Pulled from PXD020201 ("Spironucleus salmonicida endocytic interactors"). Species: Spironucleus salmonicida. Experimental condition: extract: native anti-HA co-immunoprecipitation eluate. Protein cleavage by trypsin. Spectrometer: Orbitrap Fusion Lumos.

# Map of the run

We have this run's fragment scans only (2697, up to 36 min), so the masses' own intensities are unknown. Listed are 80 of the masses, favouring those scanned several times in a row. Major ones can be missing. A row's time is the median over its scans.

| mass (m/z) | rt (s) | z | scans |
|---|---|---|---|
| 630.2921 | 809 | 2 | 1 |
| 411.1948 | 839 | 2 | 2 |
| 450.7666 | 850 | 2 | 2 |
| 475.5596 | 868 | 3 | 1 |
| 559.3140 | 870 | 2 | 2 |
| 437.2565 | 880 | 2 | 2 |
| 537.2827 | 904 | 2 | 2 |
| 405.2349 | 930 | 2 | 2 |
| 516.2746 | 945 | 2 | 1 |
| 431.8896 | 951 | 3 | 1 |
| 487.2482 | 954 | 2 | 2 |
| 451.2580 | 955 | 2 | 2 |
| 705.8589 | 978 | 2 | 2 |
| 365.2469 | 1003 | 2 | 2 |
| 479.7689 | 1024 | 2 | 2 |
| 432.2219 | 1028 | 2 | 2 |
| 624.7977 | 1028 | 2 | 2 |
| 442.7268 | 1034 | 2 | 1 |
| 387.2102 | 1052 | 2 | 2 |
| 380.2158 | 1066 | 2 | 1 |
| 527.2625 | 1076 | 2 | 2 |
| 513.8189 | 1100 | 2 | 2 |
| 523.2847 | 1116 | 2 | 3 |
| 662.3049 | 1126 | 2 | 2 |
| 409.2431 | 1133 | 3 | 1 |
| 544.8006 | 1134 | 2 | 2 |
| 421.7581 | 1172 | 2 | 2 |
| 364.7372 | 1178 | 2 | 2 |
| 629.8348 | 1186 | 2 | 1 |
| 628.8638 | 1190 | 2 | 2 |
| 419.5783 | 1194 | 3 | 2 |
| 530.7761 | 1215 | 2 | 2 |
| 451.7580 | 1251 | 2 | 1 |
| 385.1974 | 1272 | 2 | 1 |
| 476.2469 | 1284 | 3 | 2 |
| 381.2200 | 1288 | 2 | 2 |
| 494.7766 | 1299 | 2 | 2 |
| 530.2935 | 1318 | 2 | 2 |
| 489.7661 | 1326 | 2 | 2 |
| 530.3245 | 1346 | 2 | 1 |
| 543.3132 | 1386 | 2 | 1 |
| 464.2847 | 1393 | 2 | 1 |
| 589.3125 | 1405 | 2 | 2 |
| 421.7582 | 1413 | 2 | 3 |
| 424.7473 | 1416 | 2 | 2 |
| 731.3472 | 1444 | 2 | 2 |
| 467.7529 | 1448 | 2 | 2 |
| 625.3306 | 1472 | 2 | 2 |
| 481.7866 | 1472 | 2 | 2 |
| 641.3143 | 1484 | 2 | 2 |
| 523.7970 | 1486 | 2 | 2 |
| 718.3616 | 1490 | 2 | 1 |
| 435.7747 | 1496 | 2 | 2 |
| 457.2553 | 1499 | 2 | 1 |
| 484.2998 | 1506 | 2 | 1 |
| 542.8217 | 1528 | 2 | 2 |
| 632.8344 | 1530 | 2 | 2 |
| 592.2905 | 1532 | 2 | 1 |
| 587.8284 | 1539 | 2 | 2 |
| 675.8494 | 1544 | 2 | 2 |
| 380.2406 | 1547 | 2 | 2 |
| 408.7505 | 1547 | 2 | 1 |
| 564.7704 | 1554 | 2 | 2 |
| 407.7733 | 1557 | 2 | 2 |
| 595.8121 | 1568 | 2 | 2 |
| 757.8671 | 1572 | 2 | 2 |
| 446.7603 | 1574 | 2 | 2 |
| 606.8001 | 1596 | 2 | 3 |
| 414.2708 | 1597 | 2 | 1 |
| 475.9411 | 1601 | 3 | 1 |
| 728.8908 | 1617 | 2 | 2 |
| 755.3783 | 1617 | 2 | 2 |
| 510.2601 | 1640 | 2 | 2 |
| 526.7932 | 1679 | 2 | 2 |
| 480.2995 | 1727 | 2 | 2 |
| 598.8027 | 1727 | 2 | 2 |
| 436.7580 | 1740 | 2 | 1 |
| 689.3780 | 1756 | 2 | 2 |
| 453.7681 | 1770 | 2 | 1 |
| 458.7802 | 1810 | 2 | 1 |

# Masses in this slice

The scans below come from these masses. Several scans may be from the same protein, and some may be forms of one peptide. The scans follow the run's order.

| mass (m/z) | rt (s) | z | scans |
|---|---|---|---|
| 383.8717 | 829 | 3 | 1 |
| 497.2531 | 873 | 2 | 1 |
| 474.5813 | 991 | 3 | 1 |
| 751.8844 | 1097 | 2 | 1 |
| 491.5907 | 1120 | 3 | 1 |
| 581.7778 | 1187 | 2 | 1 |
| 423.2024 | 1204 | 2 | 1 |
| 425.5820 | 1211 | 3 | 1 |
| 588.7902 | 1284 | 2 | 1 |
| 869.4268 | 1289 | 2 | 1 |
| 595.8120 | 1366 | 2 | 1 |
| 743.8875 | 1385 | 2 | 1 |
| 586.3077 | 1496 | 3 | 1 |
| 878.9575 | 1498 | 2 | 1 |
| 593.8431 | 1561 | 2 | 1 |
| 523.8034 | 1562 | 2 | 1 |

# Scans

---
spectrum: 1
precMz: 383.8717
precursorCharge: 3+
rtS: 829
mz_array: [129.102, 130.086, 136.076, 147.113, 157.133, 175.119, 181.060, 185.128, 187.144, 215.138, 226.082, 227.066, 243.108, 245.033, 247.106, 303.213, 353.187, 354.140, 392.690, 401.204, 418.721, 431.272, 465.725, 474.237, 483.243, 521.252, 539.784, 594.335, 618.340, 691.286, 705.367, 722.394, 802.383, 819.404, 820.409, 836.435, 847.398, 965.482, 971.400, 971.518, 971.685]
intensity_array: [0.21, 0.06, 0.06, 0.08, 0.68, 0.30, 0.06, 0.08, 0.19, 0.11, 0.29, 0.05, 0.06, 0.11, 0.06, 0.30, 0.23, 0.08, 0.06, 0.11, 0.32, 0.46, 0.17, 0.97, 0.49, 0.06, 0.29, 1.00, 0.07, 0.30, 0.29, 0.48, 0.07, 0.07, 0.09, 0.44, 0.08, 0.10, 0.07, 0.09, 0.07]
Annotated peaks:
y1	175.119
y2	303.213
y3	431.272
y4	594.335
y5	722.394
y6	836.435
y6²⁺	418.721
y7	965.482
y7²⁺	483.243
y8²⁺	539.784
b2	185.128
b7	847.398
y5-NH3	705.367
y5-NH3²⁺	353.187
y6-NH3	819.404
y7-H2O²⁺	474.237
a2	157.133
internal NQ	243.108
imm(Y)	136.076
Best match: ALENQYQKR - near certain
Source protein: WD40 and SMC domain-containing protein (SS50377_12942, V6LQX5)

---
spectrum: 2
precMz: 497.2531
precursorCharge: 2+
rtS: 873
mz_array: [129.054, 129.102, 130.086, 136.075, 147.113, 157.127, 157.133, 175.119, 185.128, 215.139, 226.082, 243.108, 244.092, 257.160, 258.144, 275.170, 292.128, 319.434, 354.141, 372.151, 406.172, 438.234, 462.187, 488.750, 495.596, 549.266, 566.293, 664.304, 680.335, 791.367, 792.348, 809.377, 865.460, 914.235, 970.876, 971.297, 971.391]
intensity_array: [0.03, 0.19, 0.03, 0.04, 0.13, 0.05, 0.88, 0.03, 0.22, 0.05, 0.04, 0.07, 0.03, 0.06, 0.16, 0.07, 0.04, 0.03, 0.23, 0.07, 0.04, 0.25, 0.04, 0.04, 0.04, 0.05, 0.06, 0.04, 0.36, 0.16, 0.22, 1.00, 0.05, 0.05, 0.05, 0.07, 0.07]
Against scan 1, this peptide measures about 156.10 Da lighter. The peaks in common include that scan's b2. Shifted by that mass: that scan's y2 to 147.113 (y1 here), y3 to 275.170 (y2 here), y4 to 438.234 (y3 here), y5 to 566.293 (y4 here), y6 to 680.335 (y5 here).
Annotated peaks:
y1	147.113
y2	275.170
y3	438.234
y4	566.293
y5	680.335
y6	809.377
b2	185.128
y1-H2O	129.102
y1-NH3	130.086
y2-H2O	257.160
y2-NH3	258.144
y4-NH3	549.266
y6-H2O	791.367
y6-NH3	792.348
a2	157.133
internal EN-H2O	226.082
internal NQ	243.108
internal EN	244.092
internal QY	292.128
internal ENQ-H2O	354.141
internal ENQ	372.151
internal NQY	406.172
imm(Y)	136.075
Best match: ALENQYQK - near certain
Source protein: WD40 and SMC domain-containing protein (SS50377_12942, V6LQX5)

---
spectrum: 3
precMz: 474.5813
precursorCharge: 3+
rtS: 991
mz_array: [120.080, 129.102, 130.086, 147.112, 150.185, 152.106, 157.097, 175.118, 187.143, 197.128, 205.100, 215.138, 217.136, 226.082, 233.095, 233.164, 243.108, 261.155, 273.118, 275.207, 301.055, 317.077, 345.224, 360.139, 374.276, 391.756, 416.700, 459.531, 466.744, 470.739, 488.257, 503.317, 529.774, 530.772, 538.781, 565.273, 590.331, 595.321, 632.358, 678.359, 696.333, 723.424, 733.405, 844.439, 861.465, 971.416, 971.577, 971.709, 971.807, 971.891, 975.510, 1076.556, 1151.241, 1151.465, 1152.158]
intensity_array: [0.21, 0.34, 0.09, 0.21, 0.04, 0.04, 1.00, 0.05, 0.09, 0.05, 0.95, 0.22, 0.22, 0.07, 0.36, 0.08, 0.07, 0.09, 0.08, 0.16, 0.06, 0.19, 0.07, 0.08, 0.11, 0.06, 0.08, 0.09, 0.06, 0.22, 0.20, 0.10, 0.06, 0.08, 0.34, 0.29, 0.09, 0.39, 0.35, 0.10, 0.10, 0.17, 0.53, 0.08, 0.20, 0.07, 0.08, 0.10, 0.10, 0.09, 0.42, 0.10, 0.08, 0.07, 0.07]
Annotated peaks:
y1	147.112
y2	275.207
y3	374.276
y4	503.317
y5	632.358
y6	733.405
y7	861.465
y8	975.510
y8²⁺	488.257
y9	1076.556
y9²⁺	538.781
y10²⁺	595.321
b2	233.095
y1-H2O	129.102
y1-NH3	130.086
y7-NH3	844.439
y9-H2O²⁺	529.774
a2	205.100
internal LT-CO	187.143
internal LT-H2O	197.128
internal LT	215.138
internal NQ	243.108
internal TEE	360.139
Best match: TMLTNQTEEVKK - near certain
Source protein: WD40 and SMC domain-containing protein (SS50377_12942, V6LQX5)

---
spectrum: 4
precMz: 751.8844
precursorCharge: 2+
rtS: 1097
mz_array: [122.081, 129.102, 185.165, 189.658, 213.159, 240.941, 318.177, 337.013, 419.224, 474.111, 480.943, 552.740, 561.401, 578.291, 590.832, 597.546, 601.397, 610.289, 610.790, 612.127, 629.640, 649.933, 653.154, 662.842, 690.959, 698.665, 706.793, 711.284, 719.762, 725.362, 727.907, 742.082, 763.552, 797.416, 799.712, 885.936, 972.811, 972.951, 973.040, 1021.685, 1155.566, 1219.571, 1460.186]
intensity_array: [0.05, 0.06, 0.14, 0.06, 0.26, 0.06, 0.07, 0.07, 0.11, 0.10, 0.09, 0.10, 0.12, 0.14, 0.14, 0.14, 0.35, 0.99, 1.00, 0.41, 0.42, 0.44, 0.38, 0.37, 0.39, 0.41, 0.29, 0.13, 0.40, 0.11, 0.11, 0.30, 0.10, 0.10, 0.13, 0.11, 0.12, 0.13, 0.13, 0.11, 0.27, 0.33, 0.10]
Annotated peaks:
y3	318.177
y4	419.224
y11	1219.571
y11²⁺	610.289
b2	213.159
y1-H2O	129.102
y11-CH4SO	1155.566
y11-CH4SO²⁺	578.291
a2	185.165
y11²⁺ M+1	610.790
Best match: VLAPNNM[Oxidation]QSLTGNK - very likely
Source protein: WD40 and SMC domain-containing protein (SS50377_12942, V6LQX5)

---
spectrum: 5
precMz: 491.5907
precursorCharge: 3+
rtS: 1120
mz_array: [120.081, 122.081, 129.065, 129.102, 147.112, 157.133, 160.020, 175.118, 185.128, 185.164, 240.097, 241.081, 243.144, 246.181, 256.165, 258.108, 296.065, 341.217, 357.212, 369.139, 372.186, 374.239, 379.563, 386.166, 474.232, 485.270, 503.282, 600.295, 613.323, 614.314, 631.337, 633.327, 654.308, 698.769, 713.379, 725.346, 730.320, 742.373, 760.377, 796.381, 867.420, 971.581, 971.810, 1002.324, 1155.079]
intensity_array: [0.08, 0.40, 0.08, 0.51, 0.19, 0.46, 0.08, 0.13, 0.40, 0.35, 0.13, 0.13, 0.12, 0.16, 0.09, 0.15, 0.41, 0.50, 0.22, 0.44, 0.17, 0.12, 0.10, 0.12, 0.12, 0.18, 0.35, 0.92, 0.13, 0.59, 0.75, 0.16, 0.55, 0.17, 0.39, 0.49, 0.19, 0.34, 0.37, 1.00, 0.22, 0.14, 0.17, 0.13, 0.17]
Annotated peaks:
y1	147.112
y2	246.181
y3	374.239
y4	503.282
y5	631.337
y6	760.377
b2	243.144
b3	372.186
b4	485.270
b5	600.295
b6	713.379
y1-H2O	129.102
y3-NH3	357.212
y5-H2O	613.323
y5-NH3	614.314
y6-H2O	742.373
internal QEQ	386.166
Best match: NKELDLEQEQVK - near certain
Source protein: WD40 and SMC domain-containing protein (SS50377_12942, V6LQX5)

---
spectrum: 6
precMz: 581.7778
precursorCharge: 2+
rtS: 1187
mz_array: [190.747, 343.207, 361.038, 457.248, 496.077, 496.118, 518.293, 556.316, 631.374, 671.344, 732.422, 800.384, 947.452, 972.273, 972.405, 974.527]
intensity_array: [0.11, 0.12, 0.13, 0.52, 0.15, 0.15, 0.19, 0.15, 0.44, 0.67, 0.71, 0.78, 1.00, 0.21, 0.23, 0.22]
Annotated peaks:
y3	343.207
y4	457.248
y5	556.316
y6	671.344
y7	800.384
y8	947.452
Best match: NTFEDVNPAR - near certain
Source protein: WD40 and SMC domain-containing protein (SS50377_12942, V6LQX5)

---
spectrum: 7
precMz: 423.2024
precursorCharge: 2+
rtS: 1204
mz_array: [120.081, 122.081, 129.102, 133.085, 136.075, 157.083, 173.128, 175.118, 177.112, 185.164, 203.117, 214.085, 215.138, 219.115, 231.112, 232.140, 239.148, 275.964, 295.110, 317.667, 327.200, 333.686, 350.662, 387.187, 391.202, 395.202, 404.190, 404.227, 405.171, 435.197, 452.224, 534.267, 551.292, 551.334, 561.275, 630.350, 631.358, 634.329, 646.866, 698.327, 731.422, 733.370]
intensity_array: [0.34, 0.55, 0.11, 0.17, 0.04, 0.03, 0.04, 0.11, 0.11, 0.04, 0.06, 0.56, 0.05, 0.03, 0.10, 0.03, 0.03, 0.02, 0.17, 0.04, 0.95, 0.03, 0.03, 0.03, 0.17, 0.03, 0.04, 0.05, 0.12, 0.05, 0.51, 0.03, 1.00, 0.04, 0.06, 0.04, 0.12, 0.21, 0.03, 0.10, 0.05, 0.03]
Annotated peaks:
y1	175.118
y2	232.140
y3	395.202
y4	452.224
y5	551.292
y6	698.327
b2	295.110
y4-NH3	435.197
y5-NH3	534.267
y6-CH4SO	634.329
b2-CH4SO	231.112
parent-CH4SO²⁺	391.202
imm(F)	120.081
imm(Y)	136.075
Best match: FM[Oxidation]VGYGR - near certain
Source protein: WD40 and SMC domain-containing protein (SS50377_12942, V6LQX5)

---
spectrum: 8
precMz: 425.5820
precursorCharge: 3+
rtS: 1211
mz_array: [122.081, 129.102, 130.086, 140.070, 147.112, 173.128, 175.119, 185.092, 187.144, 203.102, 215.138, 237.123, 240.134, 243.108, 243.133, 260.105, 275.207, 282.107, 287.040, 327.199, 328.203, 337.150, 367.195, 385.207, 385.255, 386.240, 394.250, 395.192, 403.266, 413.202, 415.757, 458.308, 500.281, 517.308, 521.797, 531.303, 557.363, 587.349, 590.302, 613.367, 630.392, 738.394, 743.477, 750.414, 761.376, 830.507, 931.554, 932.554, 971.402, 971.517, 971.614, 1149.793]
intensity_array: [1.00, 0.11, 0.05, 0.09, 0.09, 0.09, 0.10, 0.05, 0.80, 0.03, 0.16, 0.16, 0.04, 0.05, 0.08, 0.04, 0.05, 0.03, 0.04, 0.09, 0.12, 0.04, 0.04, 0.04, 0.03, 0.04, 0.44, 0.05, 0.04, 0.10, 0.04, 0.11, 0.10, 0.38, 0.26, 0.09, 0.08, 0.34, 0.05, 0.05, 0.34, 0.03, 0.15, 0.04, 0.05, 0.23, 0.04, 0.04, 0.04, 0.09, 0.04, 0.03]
Annotated peaks:
y1	147.112
y2	275.207
y3	403.266
y4	517.308
y5	630.392
y6	743.477
y7	830.507
y7²⁺	415.757
y8	931.554
y10²⁺	587.349
b2	215.138
y1-H2O	129.102
y1-NH3	130.086
y3-H2O	385.255
y3-NH3	386.240
y4-NH3	500.281
y5-NH3	613.367
y9-H2O²⁺	521.797
a2	187.144
internal NQ	243.108
internal LE	243.133
y8 M+1	932.554
Best match: TLETSLINQKK - near certain
Source protein: WD40 and SMC domain-containing protein (SS50377_12942, V6LQX5)

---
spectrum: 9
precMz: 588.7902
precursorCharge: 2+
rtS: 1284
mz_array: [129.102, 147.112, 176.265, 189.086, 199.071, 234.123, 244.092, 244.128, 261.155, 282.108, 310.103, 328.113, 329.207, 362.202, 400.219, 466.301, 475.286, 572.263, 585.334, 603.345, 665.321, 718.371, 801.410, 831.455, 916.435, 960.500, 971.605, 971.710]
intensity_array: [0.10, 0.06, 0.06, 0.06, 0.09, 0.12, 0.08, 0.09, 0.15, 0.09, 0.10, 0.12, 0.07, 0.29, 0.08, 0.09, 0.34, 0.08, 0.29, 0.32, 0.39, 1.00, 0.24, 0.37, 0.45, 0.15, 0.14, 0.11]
Annotated peaks:
y1	147.112
y2	261.155
y3	362.202
y4	475.286
y5	603.345
y6	718.371
y7	831.455
y8	960.500
y1-H2O	129.102
y2-NH3	244.128
y5-H2O	585.334
b2-H2O	199.071
b3-H2O	328.113
a2	189.086
internal DQ	244.092
Best match: ESELDQLTNK - near certain
Source protein: WD40 and SMC domain-containing protein (SS50377_12942, V6LQX5)

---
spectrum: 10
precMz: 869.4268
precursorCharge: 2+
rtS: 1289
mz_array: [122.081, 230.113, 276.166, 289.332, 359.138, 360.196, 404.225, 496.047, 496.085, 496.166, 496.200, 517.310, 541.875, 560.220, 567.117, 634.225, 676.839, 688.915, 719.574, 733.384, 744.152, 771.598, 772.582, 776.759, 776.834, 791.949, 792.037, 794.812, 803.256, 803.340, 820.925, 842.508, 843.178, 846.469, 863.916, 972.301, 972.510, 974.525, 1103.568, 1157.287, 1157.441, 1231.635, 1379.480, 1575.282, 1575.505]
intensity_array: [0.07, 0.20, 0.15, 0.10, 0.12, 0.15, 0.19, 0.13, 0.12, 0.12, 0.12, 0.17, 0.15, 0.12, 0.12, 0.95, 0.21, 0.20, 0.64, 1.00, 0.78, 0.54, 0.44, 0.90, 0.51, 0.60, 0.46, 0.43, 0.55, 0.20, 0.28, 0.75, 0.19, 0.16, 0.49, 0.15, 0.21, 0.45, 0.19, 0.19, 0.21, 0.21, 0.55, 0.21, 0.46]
Annotated peaks:
y2	276.166
y3	404.225
y4	517.310
y6	733.384
y7	846.469
y8	974.525
y9	1103.568
y10	1231.635
b3	360.196
Best match: LVM[Oxidation]M[Oxidation]QEQISELQTR - near certain
Source protein: WD40 and SMC domain-containing protein (SS50377_12942, V6LQX5)

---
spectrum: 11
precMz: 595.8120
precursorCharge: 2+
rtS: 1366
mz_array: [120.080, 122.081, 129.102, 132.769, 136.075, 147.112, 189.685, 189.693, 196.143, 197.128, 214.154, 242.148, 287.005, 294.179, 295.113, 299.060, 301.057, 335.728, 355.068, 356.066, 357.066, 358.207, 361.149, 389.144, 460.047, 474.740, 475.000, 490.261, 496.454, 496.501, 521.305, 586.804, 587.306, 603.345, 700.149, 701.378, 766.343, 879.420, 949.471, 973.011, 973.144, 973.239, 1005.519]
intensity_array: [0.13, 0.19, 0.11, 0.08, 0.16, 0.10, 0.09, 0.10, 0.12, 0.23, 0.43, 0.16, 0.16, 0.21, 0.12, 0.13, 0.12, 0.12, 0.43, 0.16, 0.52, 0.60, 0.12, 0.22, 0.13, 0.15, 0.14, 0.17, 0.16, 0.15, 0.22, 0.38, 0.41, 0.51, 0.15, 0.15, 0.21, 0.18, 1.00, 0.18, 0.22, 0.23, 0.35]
Annotated peaks:
y1	147.112
y2	294.179
y4	521.305
y8	949.471
b2	242.148
y1-H2O	129.102
b7-H2O	766.343
b8-H2O	879.420
a2	214.154
parent-H2O²⁺	586.804
imm(F)	120.080
parent-H2O²⁺ M+1	587.306
Best match: QIANNENLFK - likely
Source protein: WD40 and SMC domain-containing protein (SS50377_12942, V6LQX5), if the peptide is right

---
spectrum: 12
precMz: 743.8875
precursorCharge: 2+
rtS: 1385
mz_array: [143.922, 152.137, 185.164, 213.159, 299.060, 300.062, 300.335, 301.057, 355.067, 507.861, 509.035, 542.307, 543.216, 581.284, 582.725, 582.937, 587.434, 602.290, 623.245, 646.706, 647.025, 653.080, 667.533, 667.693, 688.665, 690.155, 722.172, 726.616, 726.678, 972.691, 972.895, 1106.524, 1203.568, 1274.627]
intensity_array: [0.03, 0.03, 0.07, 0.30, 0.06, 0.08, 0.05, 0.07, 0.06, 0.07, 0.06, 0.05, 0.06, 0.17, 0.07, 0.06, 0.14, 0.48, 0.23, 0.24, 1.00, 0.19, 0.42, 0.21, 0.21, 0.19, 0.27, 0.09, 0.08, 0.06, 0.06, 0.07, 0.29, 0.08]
Compared with scan 4, the neutral mass is about 15.99 Da lighter. Shared peaks include scan 4's b2. Moved by the same mass, divided by the ion's charge: that scan's y11 to 1203.568, y11²⁺ to 602.290.
Annotated peaks:
y10	1106.524
y11	1203.568
y11²⁺	602.290
y12	1274.627
b2	213.159
a2	185.164
Best match: VLAPNNMQSLTGNK - toss-up
Source protein: WD40 and SMC domain-containing protein (SS50377_12942, V6LQX5), if the peptide is right

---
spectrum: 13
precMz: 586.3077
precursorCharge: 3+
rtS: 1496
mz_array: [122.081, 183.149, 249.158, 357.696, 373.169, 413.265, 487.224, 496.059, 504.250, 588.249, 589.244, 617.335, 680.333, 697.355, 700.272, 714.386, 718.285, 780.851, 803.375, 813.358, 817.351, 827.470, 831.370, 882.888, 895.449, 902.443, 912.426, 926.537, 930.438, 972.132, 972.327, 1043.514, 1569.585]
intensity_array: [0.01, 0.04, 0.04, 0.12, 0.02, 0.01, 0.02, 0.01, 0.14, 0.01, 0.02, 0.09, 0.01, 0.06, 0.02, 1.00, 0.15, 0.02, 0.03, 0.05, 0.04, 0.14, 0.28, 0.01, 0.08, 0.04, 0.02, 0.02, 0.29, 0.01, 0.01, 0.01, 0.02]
Annotated peaks:
y4	504.250
y5	617.335
y6	714.386
y6²⁺	357.696
y7	827.470
y8	926.537
b3	373.169
b5	589.244
b6	718.285
b7	831.370
b8	930.438
b9	1043.514
y4-NH3	487.224
y6-NH3	697.355
b6-H2O	700.272
b7-H2O	813.358
b8-H2O	912.426
a7	803.375
a8	902.443
Best match: DKESEEIVIPINNTR - near certain
Source protein: WD40 and SMC domain-containing protein (SS50377_12942, V6LQX5)

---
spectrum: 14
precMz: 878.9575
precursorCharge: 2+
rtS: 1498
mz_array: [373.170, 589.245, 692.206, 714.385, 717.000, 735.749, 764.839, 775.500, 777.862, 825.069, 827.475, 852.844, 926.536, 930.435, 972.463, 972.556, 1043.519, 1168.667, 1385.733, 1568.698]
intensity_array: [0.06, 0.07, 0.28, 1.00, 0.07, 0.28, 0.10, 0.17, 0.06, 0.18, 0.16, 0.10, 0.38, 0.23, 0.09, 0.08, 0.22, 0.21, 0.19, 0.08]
Same neutral mass as scan 13, at another charge and at about the same time. The peaks in common include scan 13's b3, b5, b8, b9, y6, y7 and y8.
Annotated peaks:
y6	714.385
y7	827.475
y8	926.536
y10	1168.667
b3	373.170
b5	589.245
b8	930.435
b9	1043.519
Best match: DKESEEIVIPINNTR - very likely
Source protein: WD40 and SMC domain-containing protein (SS50377_12942, V6LQX5)

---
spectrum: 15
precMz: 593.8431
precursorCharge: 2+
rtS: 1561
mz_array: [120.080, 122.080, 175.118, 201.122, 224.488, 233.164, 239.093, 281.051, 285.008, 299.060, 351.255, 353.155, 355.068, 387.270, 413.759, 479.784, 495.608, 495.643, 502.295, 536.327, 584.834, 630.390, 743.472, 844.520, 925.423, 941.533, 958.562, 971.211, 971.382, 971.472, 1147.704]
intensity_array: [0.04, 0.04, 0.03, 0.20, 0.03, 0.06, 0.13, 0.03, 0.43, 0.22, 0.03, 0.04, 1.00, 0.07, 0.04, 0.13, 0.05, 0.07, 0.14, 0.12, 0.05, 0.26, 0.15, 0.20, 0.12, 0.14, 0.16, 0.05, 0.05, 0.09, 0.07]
Annotated peaks:
y1	175.118
y3	387.270
y4	502.295
y5	630.390
y6	743.472
y7	844.520
y8	958.562
y8²⁺	479.784
y9²⁺	536.327
y7-H2O²⁺	413.759
y8-NH3	941.533
a2	201.122
parent-H2O²⁺	584.834
Best match: DLNTLKDVIR - near certain
Source protein: WD40 and SMC domain-containing protein (SS50377_12942, V6LQX5)

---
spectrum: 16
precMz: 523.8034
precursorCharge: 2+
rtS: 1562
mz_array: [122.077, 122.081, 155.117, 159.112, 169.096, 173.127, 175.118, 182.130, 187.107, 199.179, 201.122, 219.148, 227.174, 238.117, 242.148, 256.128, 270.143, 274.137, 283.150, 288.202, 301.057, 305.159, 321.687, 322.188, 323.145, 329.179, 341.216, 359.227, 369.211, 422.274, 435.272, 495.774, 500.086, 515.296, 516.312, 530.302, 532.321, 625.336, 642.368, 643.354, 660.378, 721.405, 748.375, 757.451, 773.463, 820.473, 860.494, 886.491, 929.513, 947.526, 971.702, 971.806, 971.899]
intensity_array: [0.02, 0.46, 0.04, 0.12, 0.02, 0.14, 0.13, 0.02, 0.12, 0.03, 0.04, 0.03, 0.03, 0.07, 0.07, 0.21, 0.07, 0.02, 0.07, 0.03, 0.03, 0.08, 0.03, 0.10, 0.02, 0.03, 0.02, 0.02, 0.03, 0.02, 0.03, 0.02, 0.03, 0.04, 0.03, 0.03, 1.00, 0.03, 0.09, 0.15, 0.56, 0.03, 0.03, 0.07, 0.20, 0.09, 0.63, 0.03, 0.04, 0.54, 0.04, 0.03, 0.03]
Annotated peaks:
y1	175.118
y2	322.188
y3	435.272
y4	532.321
y5	660.378
y6	773.463
y7	860.494
y8	947.526
b2	187.107
b3	274.137
y2-NH3	305.159
y5-NH3	643.354
y8-H2O	929.513
b2-H2O	169.096
b3-H2O	256.128
b4-H2O	369.211
a2	159.112
internal SI-CO	173.127
internal SI	201.122
internal IQ	242.148
internal SIQ	329.179
Best match: VSSIQPIFR - near certain
Source protein: WD40 and SMC domain-containing protein (SS50377_12942, V6LQX5)

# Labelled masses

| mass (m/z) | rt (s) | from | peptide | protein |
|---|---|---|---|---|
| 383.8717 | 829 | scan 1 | ALENQYQKR | WD40 and SMC domain-containing protein (V6LQX5) |
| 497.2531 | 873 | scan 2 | ALENQYQK | WD40 and SMC domain-containing protein (V6LQX5) |
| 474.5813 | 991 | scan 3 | TMLTNQTEEVKK | WD40 and SMC domain-containing protein (V6LQX5) |
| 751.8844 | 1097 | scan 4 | VLAPNNM[Oxidation]QSLTGNK | WD40 and SMC domain-containing protein (V6LQX5) |
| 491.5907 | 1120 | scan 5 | NKELDLEQEQVK | WD40 and SMC domain-containing protein (V6LQX5) |
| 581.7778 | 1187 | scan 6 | NTFEDVNPAR | WD40 and SMC domain-containing protein (V6LQX5) |
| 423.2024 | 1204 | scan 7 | FM[Oxidation]VGYGR | WD40 and SMC domain-containing protein (V6LQX5) |
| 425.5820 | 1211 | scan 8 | TLETSLINQKK | WD40 and SMC domain-containing protein (V6LQX5) |
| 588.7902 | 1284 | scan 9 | ESELDQLTNK | WD40 and SMC domain-containing protein (V6LQX5) |
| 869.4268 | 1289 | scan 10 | LVM[Oxidation]M[Oxidation]QEQISELQTR | WD40 and SMC domain-containing protein (V6LQX5) |
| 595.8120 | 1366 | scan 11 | QIANNENLFK (uncertain) | WD40 and SMC domain-containing protein (V6LQX5), if the peptide is right |
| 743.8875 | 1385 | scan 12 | VLAPNNMQSLTGNK (uncertain) | WD40 and SMC domain-containing protein (V6LQX5), if the peptide is right |
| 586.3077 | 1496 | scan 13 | DKESEEIVIPINNTR | WD40 and SMC domain-containing protein (V6LQX5) |
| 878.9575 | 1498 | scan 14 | DKESEEIVIPINNTR | WD40 and SMC domain-containing protein (V6LQX5) |
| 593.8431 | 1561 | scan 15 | DLNTLKDVIR | WD40 and SMC domain-containing protein (V6LQX5) |
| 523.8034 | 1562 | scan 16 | VSSIQPIFR | WD40 and SMC domain-containing protein (V6LQX5) |

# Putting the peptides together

- Scans 1, 2, 3, 4, 5, 6, 7, 8, 9, 10, 13, 14, 15 and 16: 13 peptides of WD40 and SMC domain-containing protein (SS50377_12942, V6LQX5). These scans cover residues 201-214, 292-301, 404-410, 445-466, 652-660, 849-863, 1015-1037, 1068-1077, 1118-1129 and 1141-1151 of its 1471 residues. Scans 11 and 12 may belong here too.